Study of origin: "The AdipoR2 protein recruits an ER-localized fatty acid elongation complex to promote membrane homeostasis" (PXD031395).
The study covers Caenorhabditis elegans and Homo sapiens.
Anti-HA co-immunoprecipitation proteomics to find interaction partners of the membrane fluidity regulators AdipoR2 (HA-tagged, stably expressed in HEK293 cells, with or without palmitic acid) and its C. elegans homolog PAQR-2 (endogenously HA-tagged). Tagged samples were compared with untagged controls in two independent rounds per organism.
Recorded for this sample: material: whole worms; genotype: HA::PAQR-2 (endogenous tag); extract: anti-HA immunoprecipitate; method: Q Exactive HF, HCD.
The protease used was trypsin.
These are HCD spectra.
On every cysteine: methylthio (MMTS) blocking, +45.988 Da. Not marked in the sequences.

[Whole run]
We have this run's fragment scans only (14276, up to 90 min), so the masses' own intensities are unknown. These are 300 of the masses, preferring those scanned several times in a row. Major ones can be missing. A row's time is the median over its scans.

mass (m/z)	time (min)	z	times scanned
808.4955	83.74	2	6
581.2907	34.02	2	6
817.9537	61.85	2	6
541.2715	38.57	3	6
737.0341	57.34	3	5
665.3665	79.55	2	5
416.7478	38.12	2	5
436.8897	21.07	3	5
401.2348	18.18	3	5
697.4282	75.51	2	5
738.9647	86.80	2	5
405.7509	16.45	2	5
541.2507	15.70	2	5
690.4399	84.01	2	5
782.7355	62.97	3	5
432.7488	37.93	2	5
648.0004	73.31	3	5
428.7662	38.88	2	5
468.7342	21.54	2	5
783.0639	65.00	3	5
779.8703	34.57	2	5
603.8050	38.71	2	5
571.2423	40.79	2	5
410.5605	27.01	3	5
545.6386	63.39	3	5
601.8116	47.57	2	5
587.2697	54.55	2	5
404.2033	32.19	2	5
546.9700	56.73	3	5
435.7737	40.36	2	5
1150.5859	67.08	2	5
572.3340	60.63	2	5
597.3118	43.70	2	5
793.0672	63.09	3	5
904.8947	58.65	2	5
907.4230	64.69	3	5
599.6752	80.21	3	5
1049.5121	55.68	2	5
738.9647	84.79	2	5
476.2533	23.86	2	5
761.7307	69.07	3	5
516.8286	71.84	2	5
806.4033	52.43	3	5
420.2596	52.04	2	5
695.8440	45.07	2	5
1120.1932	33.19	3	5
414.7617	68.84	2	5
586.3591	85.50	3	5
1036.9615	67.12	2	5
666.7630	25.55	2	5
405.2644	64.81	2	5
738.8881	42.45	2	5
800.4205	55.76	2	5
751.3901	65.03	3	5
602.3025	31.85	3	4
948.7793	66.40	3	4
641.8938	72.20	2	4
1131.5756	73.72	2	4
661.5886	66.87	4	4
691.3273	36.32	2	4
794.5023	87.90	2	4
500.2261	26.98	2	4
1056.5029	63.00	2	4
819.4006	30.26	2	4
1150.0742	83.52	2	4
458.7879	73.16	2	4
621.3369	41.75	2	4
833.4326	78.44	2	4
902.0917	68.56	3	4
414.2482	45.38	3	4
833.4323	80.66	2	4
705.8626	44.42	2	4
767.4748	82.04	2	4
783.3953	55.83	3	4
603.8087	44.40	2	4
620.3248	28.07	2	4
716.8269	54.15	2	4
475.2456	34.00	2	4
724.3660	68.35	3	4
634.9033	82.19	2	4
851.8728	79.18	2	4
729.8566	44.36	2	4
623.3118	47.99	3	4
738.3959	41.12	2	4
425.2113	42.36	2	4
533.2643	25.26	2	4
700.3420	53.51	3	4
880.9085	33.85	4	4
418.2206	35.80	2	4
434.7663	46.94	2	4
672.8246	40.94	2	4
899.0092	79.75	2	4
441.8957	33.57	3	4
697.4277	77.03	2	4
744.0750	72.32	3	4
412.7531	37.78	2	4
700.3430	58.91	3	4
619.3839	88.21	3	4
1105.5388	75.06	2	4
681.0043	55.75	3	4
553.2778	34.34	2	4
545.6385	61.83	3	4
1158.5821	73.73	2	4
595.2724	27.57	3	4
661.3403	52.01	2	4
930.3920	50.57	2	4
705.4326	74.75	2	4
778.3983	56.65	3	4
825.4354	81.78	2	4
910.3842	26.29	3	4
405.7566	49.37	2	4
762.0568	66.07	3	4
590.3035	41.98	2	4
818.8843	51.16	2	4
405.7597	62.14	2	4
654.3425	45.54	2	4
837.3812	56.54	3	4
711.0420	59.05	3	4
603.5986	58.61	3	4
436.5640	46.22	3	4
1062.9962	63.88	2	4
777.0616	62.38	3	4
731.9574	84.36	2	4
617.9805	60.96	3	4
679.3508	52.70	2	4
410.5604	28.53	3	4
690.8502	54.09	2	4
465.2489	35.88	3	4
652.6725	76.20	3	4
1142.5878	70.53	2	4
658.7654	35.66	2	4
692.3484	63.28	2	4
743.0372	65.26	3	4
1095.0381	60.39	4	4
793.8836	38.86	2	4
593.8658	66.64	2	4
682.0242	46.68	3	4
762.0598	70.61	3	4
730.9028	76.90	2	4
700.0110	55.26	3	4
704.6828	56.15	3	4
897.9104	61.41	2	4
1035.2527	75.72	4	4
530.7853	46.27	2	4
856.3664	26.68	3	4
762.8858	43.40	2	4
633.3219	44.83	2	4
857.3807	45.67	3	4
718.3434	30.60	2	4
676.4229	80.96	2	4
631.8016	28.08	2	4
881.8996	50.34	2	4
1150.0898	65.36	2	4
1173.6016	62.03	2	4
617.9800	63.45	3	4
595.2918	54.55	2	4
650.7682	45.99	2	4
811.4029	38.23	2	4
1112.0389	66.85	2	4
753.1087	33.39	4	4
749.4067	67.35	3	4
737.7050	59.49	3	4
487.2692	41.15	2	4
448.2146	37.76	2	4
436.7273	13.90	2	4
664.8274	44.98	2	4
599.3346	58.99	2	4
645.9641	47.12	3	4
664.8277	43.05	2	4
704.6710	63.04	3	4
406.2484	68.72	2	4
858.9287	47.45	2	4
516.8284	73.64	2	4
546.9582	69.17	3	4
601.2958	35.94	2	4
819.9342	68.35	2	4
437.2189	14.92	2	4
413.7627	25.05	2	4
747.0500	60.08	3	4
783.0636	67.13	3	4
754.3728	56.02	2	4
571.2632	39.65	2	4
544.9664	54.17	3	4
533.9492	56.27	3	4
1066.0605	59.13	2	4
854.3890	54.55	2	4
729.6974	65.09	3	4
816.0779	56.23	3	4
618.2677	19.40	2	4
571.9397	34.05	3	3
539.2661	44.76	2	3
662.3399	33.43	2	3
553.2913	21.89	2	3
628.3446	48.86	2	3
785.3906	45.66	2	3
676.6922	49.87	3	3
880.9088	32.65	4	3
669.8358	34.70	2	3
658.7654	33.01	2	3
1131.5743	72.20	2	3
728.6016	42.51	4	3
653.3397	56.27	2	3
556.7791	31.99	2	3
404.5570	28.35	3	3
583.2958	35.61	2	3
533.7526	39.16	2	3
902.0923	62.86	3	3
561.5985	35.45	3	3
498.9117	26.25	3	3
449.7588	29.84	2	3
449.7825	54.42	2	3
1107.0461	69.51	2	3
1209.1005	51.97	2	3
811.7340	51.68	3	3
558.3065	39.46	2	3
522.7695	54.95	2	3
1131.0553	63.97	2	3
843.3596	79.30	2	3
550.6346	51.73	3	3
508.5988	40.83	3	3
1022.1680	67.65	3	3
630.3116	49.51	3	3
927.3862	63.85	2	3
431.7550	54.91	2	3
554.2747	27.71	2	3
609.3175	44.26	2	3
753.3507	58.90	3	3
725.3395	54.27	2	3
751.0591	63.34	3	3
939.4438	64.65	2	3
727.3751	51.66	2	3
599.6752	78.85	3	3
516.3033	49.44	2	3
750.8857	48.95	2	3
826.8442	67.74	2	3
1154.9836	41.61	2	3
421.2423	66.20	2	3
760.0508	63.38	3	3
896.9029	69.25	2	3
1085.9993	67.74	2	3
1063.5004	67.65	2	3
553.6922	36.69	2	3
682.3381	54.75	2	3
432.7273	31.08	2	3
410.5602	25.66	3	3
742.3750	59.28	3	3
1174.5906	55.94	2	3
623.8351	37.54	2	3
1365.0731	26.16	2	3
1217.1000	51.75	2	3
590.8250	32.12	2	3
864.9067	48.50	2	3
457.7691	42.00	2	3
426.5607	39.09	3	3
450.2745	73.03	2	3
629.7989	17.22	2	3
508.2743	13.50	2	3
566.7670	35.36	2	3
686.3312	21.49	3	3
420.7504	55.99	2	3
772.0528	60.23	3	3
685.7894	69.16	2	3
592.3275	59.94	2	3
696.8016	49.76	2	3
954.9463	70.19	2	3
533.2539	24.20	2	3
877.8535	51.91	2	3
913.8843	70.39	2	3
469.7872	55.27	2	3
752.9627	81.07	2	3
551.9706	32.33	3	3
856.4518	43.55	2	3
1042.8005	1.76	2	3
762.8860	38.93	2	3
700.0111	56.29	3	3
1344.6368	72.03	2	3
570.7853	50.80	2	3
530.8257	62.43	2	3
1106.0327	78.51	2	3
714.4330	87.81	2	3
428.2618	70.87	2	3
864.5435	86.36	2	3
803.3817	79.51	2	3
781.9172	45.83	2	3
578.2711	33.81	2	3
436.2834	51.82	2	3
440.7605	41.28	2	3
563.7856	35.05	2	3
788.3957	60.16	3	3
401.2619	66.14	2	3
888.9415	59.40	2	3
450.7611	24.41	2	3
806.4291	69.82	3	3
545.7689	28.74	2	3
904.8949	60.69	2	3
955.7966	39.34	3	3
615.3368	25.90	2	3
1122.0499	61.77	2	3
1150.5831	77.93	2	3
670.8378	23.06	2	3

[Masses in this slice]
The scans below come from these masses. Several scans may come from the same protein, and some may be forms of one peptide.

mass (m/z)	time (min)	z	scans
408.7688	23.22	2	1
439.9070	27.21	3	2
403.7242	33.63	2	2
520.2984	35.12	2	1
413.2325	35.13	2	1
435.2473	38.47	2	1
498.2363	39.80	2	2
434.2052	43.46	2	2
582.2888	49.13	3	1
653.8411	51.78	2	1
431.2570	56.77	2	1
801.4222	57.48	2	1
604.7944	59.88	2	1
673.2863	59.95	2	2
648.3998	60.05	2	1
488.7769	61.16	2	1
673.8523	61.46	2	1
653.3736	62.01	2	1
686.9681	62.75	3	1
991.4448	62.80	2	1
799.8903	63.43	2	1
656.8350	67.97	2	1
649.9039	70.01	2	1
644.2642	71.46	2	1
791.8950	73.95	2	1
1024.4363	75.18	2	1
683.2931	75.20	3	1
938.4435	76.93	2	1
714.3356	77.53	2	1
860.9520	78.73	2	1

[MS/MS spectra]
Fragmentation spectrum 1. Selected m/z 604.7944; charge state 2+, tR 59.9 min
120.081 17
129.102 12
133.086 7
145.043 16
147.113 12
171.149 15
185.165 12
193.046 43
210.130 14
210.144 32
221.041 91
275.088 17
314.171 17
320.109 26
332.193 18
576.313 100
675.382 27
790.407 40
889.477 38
Putative peptide: CAVVDVPFGGAK (99%)
Source protein: Glutamate dehydrogenase (gdh-1, Q23621, Caenorhabditis elegans) (or a close relative)
Labelled peaks: 120.08 = imm(F), 129.10 = y1-H2O, 147.11 = y1, 193.05 = a2, 221.04 = b2, 314.17 = internal-VVD, 320.11 = b3, 332.19 = y4, 576.31 = y6, 675.38 = y7, 790.41 = y8, 889.48 = y9

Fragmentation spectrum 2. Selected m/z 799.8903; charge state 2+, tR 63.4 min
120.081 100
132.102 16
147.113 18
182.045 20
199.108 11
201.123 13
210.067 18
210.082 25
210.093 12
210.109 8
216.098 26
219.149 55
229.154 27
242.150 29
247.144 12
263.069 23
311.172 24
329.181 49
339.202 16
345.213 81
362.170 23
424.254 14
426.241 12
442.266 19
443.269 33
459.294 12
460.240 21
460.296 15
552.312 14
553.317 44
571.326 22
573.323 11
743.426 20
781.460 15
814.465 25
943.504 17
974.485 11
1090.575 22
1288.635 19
Putative peptide: FVDM[+15.9949]FEAGIIDPTK (99%)
Source protein: Chaperonin homolog Hsp-60, mitochondrial (hsp-60, P50140, Caenorhabditis elegans)
Labelled peaks: 120.08 = imm(F), 147.11 = y1, 199.11 = internal-PT, 219.15 = a2, 242.15 = internal-AGI, 247.14 = b2, 263.07 = internal-DM[+15.9949], 345.21 = y3, 362.17 = b3, 460.24 = y4, 573.32 = y5, 743.43 = y7, 814.47 = y8, 943.50 = y9, 1090.58 = y10, 1288.64 = y12-CH4SO

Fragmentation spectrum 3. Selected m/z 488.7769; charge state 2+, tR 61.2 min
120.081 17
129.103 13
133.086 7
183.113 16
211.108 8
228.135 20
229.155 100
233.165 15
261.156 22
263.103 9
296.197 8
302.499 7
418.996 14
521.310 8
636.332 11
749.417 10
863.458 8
Putative peptide: LNIDFLNK (99%)
Source protein: V-type proton ATPase subunit C (vha-11, Q9XXU9, Caenorhabditis elegans)
Labelled peaks: 120.08 = imm(F), 129.10 = y1-H2O, 211.11 = b2-NH3, 228.14 = b2, 261.16 = y2, 521.31 = y4, 636.33 = y5, 749.42 = y6, 863.46 = y7

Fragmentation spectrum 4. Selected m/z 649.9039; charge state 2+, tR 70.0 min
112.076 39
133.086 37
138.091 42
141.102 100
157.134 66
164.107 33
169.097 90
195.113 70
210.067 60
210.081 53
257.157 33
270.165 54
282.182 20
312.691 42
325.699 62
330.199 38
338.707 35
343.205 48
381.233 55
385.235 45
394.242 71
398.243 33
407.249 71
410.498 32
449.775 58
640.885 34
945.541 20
Putative peptide: no peptide assigned

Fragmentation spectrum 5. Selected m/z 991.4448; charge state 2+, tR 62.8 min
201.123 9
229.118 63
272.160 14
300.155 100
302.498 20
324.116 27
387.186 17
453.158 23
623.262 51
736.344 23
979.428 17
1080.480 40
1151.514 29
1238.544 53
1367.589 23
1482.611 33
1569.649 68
Putative peptide: IDALSDESATNEIGIECR (99%)
Source protein: Nop domain-containing protein (nol-58, O45012, Caenorhabditis elegans)
Labelled peaks: 201.12 = a2, 229.12 = b2, 272.16 = a3, 300.16 = b3, 324.12 = y2, 387.19 = internal-DALS, 453.16 = y3, 623.26 = y5, 736.34 = y6, 979.43 = y8, 1080.48 = y9, 1151.51 = y10, 1238.54 = y11, 1367.59 = y12, 1482.61 = y13, 1569.65 = y14

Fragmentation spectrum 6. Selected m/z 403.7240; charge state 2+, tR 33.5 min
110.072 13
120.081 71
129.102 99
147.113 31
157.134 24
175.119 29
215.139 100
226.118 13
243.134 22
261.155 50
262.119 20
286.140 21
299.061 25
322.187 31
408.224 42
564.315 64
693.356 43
Putative peptide: LEGVFNK (98%)
Source protein: Large ribosomal subunit protein eL33 (rpl-35A, P49180, Caenorhabditis elegans)
Labelled peaks: 120.08 = imm(F), 129.10 = y1-H2O, 147.11 = y1, 215.14 = a2, 243.13 = b2, 261.16 = y2, 262.12 = internal-FN, 286.14 = internal-EGV, 408.22 = y3, 564.32 = y5, 693.36 = y6

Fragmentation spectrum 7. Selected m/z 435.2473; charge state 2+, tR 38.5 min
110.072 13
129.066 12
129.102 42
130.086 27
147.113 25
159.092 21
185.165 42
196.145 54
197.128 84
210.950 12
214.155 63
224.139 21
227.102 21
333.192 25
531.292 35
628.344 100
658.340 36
Putative peptide: QLPPTWK (99%)
Source protein: Small ribosomal subunit protein uS15 (rps-13, P51404, Caenorhabditis elegans)
Labelled peaks: 129.10 = y1-H2O, 130.09 = y1-NH3, 147.11 = y1, 159.09 = imm(W), 214.16 = a2, 224.14 = b2-H2O, 333.19 = y2, 531.29 = y4, 628.34 = y5

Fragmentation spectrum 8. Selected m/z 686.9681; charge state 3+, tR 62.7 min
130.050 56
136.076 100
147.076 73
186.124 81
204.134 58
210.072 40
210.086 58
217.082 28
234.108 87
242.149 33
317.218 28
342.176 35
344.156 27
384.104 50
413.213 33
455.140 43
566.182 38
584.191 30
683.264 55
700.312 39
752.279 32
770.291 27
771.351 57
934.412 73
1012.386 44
Putative peptide: EDHSDVSNQLYACYAIGK (99%)
Source protein: V-type proton ATPase subunit B 1 (vha-12, Q19626, Caenorhabditis elegans)
Labelled peaks: 136.08 = imm(Y), 186.12 = y2-H2O, 204.13 = y2, 217.08 = a2, 242.15 = internal-QL, 317.22 = y3, 384.10 = internal-YAC, 455.14 = internal-ACYA, 566.18 = b5-H2O, 584.19 = b5, 683.26 = b6, 700.31 = y6, 752.28 = b7-H2O, 770.29 = b7, 771.35 = y7, 934.41 = y8, 1012.39 = b9

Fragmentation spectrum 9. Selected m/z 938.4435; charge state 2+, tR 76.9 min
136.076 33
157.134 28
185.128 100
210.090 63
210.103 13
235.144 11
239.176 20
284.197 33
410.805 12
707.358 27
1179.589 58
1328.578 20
Putative peptide: IAVYTCPFDLTQTETK (90%)
Source protein: T-complex protein 1 subunit theta (cct-8, Q9N358, Caenorhabditis elegans)
Labelled peaks: 136.08 = imm(Y), 157.13 = a2, 185.13 = b2, 284.20 = b3, 707.36 = y6, 1179.59 = y10, 1328.58 = y11

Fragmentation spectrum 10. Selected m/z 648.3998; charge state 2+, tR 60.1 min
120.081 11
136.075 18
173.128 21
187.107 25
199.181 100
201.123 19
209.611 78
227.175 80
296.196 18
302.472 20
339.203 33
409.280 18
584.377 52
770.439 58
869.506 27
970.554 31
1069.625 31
Putative peptide: LIVTVGEPLQVK (90%)
Source protein: Basement membrane proteoglycan (unc-52, Q06561, Caenorhabditis elegans)
Labelled peaks: 173.13 = internal-VT-CO, 199.18 = a2, 201.12 = internal-VT, 227.18 = b2, 339.20 = internal-PLQ, 409.28 = b4-H2O, 584.38 = y5, 770.44 = y7, 869.51 = y8, 970.55 = y9, 1069.63 = y10

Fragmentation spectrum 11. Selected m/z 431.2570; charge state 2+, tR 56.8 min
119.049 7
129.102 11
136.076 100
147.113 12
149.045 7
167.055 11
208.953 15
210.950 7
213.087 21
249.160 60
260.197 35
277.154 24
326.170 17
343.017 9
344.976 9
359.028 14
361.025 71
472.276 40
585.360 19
Putative peptide: YLIPDLK (80%)
Source protein: V-type proton ATPase subunit C (vha-11, Q9XXU9, Caenorhabditis elegans), if the peptide is right
Labelled peaks: 129.10 = y1-H2O, 136.08 = imm(Y), 147.11 = y1, 213.09 = internal-PD, 249.16 = a2, 260.20 = y2, 277.15 = b2, 326.17 = internal-IPD, 472.28 = y4, 585.36 = y5

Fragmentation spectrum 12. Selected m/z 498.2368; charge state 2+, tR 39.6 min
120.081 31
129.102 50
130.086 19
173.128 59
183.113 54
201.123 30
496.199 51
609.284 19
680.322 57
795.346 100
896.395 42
Putative peptide: VTDALCATR (99%)
Source protein: Chaperonin homolog Hsp-60, mitochondrial (hsp-60, P50140, Caenorhabditis elegans)
Labelled peaks: 173.13 = a2, 183.11 = b2-H2O, 201.12 = b2, 496.20 = y4, 609.28 = y5, 680.32 = y6, 795.35 = y7, 896.40 = y8

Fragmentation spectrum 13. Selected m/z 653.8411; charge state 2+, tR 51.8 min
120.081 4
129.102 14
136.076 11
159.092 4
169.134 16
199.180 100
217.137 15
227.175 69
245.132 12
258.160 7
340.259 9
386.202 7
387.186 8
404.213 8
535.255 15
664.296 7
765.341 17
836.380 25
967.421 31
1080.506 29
Putative peptide: IIIMATEMQEK (99%)
Source protein: T-complex protein 1 subunit theta (cct-8, Q9N358, Caenorhabditis elegans)
Labelled peaks: 129.10 = y1-H2O, 199.18 = a2, 217.14 = internal-IM-CO, 227.18 = b2, 245.13 = internal-IM, 340.26 = b3, 386.20 = y3-H2O, 387.19 = y3-NH3, 404.21 = y3, 535.26 = y4, 664.30 = y5, 765.34 = y6, 836.38 = y7, 967.42 = y8, 1080.51 = y9

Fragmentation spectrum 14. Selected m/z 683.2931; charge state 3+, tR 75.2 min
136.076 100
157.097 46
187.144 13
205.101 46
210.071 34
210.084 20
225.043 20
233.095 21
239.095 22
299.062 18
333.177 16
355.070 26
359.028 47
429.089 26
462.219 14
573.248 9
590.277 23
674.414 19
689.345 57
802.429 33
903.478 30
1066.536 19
Putative peptide: TMEGDCEVAYTIVQEGEK (90%)
Source protein: Vitellogenin-5 (vit-5, P06125, Caenorhabditis elegans) (or a close relative)
Labelled peaks: 136.08 = imm(Y), 205.10 = a2, 233.10 = b2, 333.18 = y3, 462.22 = y4, 573.25 = y5-NH3, 590.28 = y5, 689.35 = y6, 802.43 = y7, 903.48 = y8, 1066.54 = y9

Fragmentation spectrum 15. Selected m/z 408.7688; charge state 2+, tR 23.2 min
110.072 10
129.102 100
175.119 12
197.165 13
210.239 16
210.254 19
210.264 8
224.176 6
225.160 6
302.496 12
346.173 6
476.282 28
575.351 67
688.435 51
Putative peptide: KLVLTSR (99%)
Source protein: Fatty acid synthase (fasn-1, P91871, Caenorhabditis elegans)
Labelled peaks: 175.12 = y1, 224.18 = b2-H2O, 225.16 = b2-NH3, 346.17 = y3-NH3, 476.28 = y4, 575.35 = y5, 688.44 = y6

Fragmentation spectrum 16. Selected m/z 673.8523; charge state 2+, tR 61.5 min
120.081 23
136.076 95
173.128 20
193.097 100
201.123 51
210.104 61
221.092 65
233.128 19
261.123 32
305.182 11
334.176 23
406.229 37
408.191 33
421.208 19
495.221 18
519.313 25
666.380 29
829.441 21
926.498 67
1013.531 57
Putative peptide: GYISPYFITSAK (99%)
Source protein: Chaperonin homolog Hsp-60, mitochondrial (hsp-60, P50140, Caenorhabditis elegans)
Labelled peaks: 120.08 = imm(F), 136.08 = imm(Y), 193.10 = a2, 201.12 = y2-NH3, 221.09 = b2, 233.13 = internal-PY-CO, 261.12 = internal-PY, 305.18 = y3, 334.18 = b3, 406.23 = y4, 408.19 = internal-PYF, 421.21 = b4, 495.22 = internal-SPYF, 519.31 = y5, 666.38 = y6, 829.44 = y7, 926.50 = y8, 1013.53 = y9

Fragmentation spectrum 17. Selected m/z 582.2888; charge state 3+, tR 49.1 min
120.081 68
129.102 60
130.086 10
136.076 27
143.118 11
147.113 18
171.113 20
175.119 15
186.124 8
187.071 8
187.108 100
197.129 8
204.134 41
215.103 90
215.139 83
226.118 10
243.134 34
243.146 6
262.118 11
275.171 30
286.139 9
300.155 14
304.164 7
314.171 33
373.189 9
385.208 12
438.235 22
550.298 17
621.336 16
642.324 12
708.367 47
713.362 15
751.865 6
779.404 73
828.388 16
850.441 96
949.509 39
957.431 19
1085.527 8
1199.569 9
Relative to scan 6, this peptide measures about 938.41 Da heavier. Recurring here: that scan's b2 and y1. Moved by the same mass: scan 6's y2 to 1199.57 (y11 here).
Putative peptide: LEGVFNKEDAGFYAGK (99%)
Source protein: Large ribosomal subunit protein eL33 (rpl-35A, P49180, Caenorhabditis elegans)
Labelled peaks: 120.08 = imm(F), 129.10 = y1-H2O, 130.09 = y1-NH3, 136.08 = imm(Y), 147.11 = y1, 186.12 = y2-H2O, 187.07 = internal-EG, 187.11 = y2-NH3, 204.13 = y2, 215.14 = a2, 243.13 = b2, 243.15 = internal-NK, 262.12 = internal-FN, 275.17 = y3, 286.14 = internal-EGV, 300.16 = b3, 438.24 = y4, 642.32 = y6, 713.36 = y7, 751.87 = y14++, 828.39 = y8, 957.43 = y9, 1085.53 = y10, 1199.57 = y11
Further peaks fit a co-eluting peptide: DVVAASAFVER/2 at m/z 582.31, with 175.12 = y1, 215.10 = b2, 304.16 = y2, 314.17 = b3, 385.21 = b4, 550.30 = y4, 621.34 = y5, 708.37 = y6, 779.40 = y7, 850.44 = y8, 949.51 = y9

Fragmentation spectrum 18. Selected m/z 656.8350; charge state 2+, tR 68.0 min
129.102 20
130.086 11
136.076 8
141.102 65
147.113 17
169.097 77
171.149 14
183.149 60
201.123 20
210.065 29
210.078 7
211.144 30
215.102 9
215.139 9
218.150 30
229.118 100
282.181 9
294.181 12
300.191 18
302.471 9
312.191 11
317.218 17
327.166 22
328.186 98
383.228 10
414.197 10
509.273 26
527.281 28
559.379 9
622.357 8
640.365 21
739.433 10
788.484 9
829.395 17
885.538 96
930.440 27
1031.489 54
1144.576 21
Putative peptide: APLTTCYSLVAK (99%)
Source protein: Vitellogenin-5 (vit-5, P06125, Caenorhabditis elegans) (or a close relative)
Labelled peaks: 129.10 = y1-H2O, 130.09 = y1-NH3, 136.08 = imm(Y), 141.10 = a2, 147.11 = y1, 169.10 = b2, 201.12 = y2-NH3, 218.15 = y2, 282.18 = b3, 294.18 = internal-PLT-H2O, 300.19 = y3-NH3, 312.19 = internal-PLT, 317.22 = y3, 383.23 = b4, 829.40 = y7, 930.44 = y8, 1031.49 = y9, 1144.58 = y10
Further peaks fit a co-eluting peptide: IDVVPSAASLIVK/2 at m/z 656.40, with 229.12 = b2, 328.19 = b3, 559.38 = y5, 788.48 = y8, 885.54 = y9

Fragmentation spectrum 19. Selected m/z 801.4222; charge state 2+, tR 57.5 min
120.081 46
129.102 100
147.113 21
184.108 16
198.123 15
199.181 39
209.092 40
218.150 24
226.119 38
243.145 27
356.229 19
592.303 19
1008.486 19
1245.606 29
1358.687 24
Putative peptide: KNVDSDDLVTGTLPK (90%)
Source protein: Protein FAM228B (FAM228B, P0C875, Homo sapiens)
Labelled peaks: 129.10 = y1-H2O, 147.11 = y1, 226.12 = b2-NH3, 243.15 = b2, 1245.61 = b12, 1358.69 = b13

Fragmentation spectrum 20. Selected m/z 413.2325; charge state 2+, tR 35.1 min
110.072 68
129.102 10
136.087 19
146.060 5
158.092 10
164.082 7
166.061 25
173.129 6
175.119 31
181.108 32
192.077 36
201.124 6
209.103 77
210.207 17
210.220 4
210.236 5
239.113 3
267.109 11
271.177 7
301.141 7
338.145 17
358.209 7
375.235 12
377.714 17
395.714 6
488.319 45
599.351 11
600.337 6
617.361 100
Putative peptide: AHELSLR (99%)
Source protein: Large ribosomal subunit protein uL29 (rpl-35, P34662, Caenorhabditis elegans)
Labelled peaks: 110.07 = imm(H), 158.09 = y1-NH3, 173.13 = internal-LS-CO, 175.12 = y1, 181.11 = a2, 201.12 = internal-LS, 209.10 = b2, 239.11 = internal-HE-CO, 267.11 = internal-HE, 271.18 = y2-NH3, 338.15 = b3, 358.21 = y3-NH3, 375.24 = y3, 377.71 = y6++, 488.32 = y4, 599.35 = y5-H2O, 600.34 = y5-NH3, 617.36 = y5

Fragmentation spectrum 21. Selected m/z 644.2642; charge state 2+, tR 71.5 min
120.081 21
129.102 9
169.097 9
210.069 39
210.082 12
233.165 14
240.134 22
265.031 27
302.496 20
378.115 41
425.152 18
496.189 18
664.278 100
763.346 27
Putative peptide: CDIFVPAACEK (99%)
Source protein: Glutamate dehydrogenase (gdh-1, Q23621, Caenorhabditis elegans)
Labelled peaks: 120.08 = imm(F), 129.10 = y1-H2O, 169.10 = internal-PA, 240.13 = internal-PAA, 265.03 = b2, 378.12 = b3, 425.15 = y3, 496.19 = y4, 664.28 = y6, 763.35 = y7

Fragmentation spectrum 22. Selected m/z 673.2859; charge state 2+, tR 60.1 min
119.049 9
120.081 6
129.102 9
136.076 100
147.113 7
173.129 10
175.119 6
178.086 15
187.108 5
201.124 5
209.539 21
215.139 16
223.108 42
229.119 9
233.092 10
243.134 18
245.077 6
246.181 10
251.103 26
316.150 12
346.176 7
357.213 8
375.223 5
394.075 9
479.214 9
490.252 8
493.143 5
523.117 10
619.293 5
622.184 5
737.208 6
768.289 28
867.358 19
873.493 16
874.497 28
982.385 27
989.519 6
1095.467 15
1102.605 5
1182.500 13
Putative peptide: YSLDVCEDEVK (99%)
Source protein: Glutamate dehydrogenase (gdh-1, Q23621, Caenorhabditis elegans)
Labelled peaks: 129.10 = y1-H2O, 136.08 = imm(Y), 147.11 = y1, 173.13 = internal-SL-CO, 201.12 = internal-SL, 223.11 = a2, 229.12 = internal-LD, 233.09 = b2-H2O, 245.08 = internal-ED, 246.18 = y2, 251.10 = b2, 316.15 = internal-SLD, 346.18 = b3-H2O, 357.21 = y3-H2O, 375.22 = y3, 394.08 = internal-CED, 479.21 = b4, 490.25 = y4, 493.14 = internal-DVCE, 523.12 = internal-CEDE, 619.29 = y5, 768.29 = y6, 867.36 = y7, 982.39 = y8, 1095.47 = y9, 1182.50 = y10

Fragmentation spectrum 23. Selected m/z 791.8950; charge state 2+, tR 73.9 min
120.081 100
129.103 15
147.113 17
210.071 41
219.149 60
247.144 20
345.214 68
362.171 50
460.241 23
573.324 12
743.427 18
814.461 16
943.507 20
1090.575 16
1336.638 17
Relative to scan 2, this peptide measures about 15.99 Da lighter. Shared peaks include that scan's y1, y3, y4, y5, y7, y8, y9 and y10.
Putative peptide: FVDMFEAGIIDPTK (99%)
Source protein: Chaperonin homolog Hsp-60, mitochondrial (hsp-60, P50140, Caenorhabditis elegans)
Labelled peaks: 120.08 = imm(F), 129.10 = y1-H2O, 147.11 = y1, 219.15 = a2, 247.14 = b2, 345.21 = y3, 362.17 = b3, 460.24 = y4, 573.32 = y5, 743.43 = y7, 814.46 = y8, 943.51 = y9, 1090.58 = y10, 1336.64 = y12

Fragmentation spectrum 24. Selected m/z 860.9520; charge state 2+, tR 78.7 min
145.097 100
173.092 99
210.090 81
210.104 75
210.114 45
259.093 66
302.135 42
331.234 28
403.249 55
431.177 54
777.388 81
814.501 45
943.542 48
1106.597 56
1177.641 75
Putative peptide: TAEELAYEAELAVLAK (99%)
Source protein: Hyaluronan/mRNA-binding protein domain-containing protein (vig-1, H2KYR1, Caenorhabditis elegans)
Labelled peaks: 145.10 = a2, 173.09 = b2, 259.09 = internal-EE, 302.14 = b3, 331.23 = y3, 431.18 = b4, 814.50 = y8, 943.54 = y9, 1106.60 = y10, 1177.64 = y11

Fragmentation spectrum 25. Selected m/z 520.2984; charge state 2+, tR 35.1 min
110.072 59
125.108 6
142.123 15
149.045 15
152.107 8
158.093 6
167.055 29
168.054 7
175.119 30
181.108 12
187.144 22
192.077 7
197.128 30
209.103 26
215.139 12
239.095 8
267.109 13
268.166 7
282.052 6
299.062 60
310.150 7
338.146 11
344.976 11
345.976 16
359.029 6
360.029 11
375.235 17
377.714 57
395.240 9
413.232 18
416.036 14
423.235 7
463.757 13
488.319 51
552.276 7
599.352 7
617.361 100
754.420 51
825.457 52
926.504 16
Against scan 20, the neutral mass is about 214.13 Da heavier. The peaks in common include that scan's y1, y3, y4, y5 and y6++. Shifted by that mass: that scan's b2 to 423.24 (b4 here), b3 to 552.28 (b5 here).
Putative peptide: LTAHELSLR (99%)
Source protein: Large ribosomal subunit protein uL29 (rpl-35, P34662, Caenorhabditis elegans)
Labelled peaks: 110.07 = imm(H), 158.09 = y1-NH3, 175.12 = y1, 181.11 = internal-AH-CO, 187.14 = a2, 197.13 = b2-H2O, 209.10 = internal-AH, 215.14 = b2, 267.11 = internal-HE, 268.17 = b3-H2O, 310.15 = internal-TAH, 338.15 = internal-AHE, 375.24 = y3, 377.71 = y6++, 395.24 = a4, 413.23 = y7++, 423.24 = b4, 463.76 = y8++, 488.32 = y4, 552.28 = b5, 599.35 = y5-H2O, 617.36 = y5, 754.42 = y6, 825.46 = y7, 926.50 = y8

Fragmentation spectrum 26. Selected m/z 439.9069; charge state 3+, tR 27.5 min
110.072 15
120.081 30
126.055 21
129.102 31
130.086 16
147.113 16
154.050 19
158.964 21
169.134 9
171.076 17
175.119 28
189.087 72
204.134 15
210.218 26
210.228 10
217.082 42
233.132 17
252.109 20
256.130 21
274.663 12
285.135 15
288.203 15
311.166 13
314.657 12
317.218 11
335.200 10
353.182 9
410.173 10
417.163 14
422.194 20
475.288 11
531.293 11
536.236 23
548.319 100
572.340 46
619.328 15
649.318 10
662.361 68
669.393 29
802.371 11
Putative peptide: FHHNIPPSALGK (99%)
Source protein: Large ribosomal subunit protein eL33 (rpl-35A, P49180, Caenorhabditis elegans)
Labelled peaks: 110.07 = imm(H), 120.08 = imm(F), 129.10 = y1-H2O, 130.09 = y1-NH3, 147.11 = y1, 204.13 = y2, 256.13 = internal-PSA, 285.14 = b2, 317.22 = y3, 335.20 = y7++, 353.18 = internal-PPSA, 422.19 = b3, 475.29 = y5, 536.24 = b4, 572.34 = y6, 649.32 = b5, 669.39 = y7

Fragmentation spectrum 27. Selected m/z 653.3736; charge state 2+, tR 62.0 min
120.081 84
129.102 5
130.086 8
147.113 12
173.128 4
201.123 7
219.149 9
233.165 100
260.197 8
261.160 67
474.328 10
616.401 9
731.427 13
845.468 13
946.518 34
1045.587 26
Putative peptide: LFVTNDAATILK (99%)
Source protein: T-complex protein 1 subunit theta (cct-8, Q9N358, Caenorhabditis elegans)
Labelled peaks: 120.08 = imm(F), 129.10 = y1-H2O, 130.09 = y1-NH3, 147.11 = y1, 173.13 = internal-VT-CO, 201.12 = internal-VT, 233.17 = a2, 260.20 = y2, 261.16 = b2, 474.33 = y4, 616.40 = y6, 731.43 = y7, 845.47 = y8, 946.52 = y9, 1045.59 = y10

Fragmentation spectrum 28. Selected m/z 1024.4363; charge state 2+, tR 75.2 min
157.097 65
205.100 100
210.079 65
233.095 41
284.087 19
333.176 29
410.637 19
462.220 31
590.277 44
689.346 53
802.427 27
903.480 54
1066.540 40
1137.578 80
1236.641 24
Same neutral mass as scan 14, in a different charge state and at about the same time. Recurring here: scan 14's b2, y3, y4, y5, y6, y7, y8 and y9.
Putative peptide: TMEGDCEVAYTIVQEGEK (99%)
Source protein: Vitellogenin-5 (vit-5, P06125, Caenorhabditis elegans) (or a close relative)
Labelled peaks: 205.10 = a2, 233.10 = b2, 333.18 = y3, 462.22 = y4, 590.28 = y5, 689.35 = y6, 802.43 = y7, 903.48 = y8, 1066.54 = y9, 1137.58 = y10, 1236.64 = y11

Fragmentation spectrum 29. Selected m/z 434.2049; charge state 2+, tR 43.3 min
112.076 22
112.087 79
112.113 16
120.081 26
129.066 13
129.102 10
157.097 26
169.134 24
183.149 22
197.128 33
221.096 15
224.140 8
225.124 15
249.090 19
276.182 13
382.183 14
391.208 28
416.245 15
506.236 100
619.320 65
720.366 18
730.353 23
Putative peptide: unidentified

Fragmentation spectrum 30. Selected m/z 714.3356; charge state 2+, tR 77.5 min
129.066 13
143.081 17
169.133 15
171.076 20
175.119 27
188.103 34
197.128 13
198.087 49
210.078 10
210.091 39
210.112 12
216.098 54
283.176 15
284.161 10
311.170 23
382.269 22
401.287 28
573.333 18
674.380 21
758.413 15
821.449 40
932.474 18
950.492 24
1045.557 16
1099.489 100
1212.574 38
Putative peptide: NTICEFTGDILR (99%)
Source protein: V-type proton ATPase subunit B 1 (vha-12, Q19626, Caenorhabditis elegans)
Labelled peaks: 175.12 = y1, 188.10 = a2, 198.09 = b2-H2O, 216.10 = b2, 311.17 = b3-H2O, 401.29 = y3, 573.33 = y5, 674.38 = y6, 821.45 = y7, 932.47 = y8-H2O, 950.49 = y8, 1099.49 = y9, 1212.57 = y10

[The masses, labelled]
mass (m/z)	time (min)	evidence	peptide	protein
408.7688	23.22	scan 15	KLVLTSR	fasn-1
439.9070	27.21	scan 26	FHHNIPPSALGK	rpl-35A
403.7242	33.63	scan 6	LEGVFNK	rpl-35A
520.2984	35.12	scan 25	LTAHELSLR	rpl-35
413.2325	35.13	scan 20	AHELSLR	rpl-35
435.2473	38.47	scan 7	QLPPTWK	rps-13
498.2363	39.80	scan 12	VTDALCATR	hsp-60
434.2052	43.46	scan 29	unassigned	-
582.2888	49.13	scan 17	LEGVFNKEDAGFYAGK	rpl-35A
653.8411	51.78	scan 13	IIIMATEMQEK	cct-8
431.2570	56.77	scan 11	YLIPDLK (uncertain)	vha-11, if the peptide is right
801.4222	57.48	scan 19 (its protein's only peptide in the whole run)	KNVDSDDLVTGTLPK	FAM228B (rests on one peptide)
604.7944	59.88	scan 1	CAVVDVPFGGAK	gdh-1 (or a close relative)
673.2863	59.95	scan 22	YSLDVCEDEVK	gdh-1
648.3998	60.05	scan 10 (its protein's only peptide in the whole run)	LIVTVGEPLQVK	unc-52 (rests on one peptide)
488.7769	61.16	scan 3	LNIDFLNK	vha-11
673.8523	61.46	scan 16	GYISPYFITSAK	hsp-60
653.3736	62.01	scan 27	LFVTNDAATILK	cct-8
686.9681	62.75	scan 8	EDHSDVSNQLYACYAIGK	vha-12
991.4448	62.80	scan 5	IDALSDESATNEIGIECR	nol-58
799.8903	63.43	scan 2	FVDM[+15.9949]FEAGIIDPTK	hsp-60
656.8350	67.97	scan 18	APLTTCYSLVAK	vit-5 (or a close relative)
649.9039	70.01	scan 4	unassigned	-
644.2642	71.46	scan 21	CDIFVPAACEK	gdh-1
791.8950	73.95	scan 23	FVDMFEAGIIDPTK	hsp-60
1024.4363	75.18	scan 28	TMEGDCEVAYTIVQEGEK	vit-5 (or a close relative)
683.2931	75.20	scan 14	TMEGDCEVAYTIVQEGEK	vit-5 (or a close relative)
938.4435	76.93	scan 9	IAVYTCPFDLTQTETK	cct-8
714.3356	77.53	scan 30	NTICEFTGDILR	vha-12
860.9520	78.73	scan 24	TAEELAYEAELAVLAK	vig-1

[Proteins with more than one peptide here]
- Scans 1, 21 and 22: 3 peptides of Glutamate dehydrogenase (gdh-1, Q23621, Caenorhabditis elegans). These scans cover residues 130-140, 150-161 and 356-366 of its 536 residues. 1 of the peptides could also come from a close relative.
- Scans 2, 12, 16 and 23: 3 peptides of Chaperonin homolog Hsp-60, mitochondrial (hsp-60, P50140, Caenorhabditis elegans). These scans cover residues 213-224, 412-420 and 502-515 of its 568 residues.
- Scans 6, 17 and 26: 3 peptides of Large ribosomal subunit protein eL33 (rpl-35A, P49180, Caenorhabditis elegans). These scans cover residues 43-58 and 102-113 of its 124 residues.
- Scans 8 and 30: 2 peptides of V-type proton ATPase subunit B 1 (vha-12, Q19626, Caenorhabditis elegans). These scans cover residues 91-102 and 393-410 of its 491 residues.
- Scans 9, 13 and 27: 3 peptides of T-complex protein 1 subunit theta (cct-8, Q9N358, Caenorhabditis elegans). These scans cover residues 62-73, 84-94 and 239-254 of its 548 residues.
- Scans 14, 18 and 28: 2 peptides of Vitellogenin-5 (vit-5, P06125, Caenorhabditis elegans). These scans cover residues 177-194 and 1325-1336 of its 1603 residues. Each could also come from a close relative.
- Scans 20 and 25: 2 peptides of Large ribosomal subunit protein uL29 (rpl-35, P34662, Caenorhabditis elegans). These scans cover residues 95-103 of its 123 residues.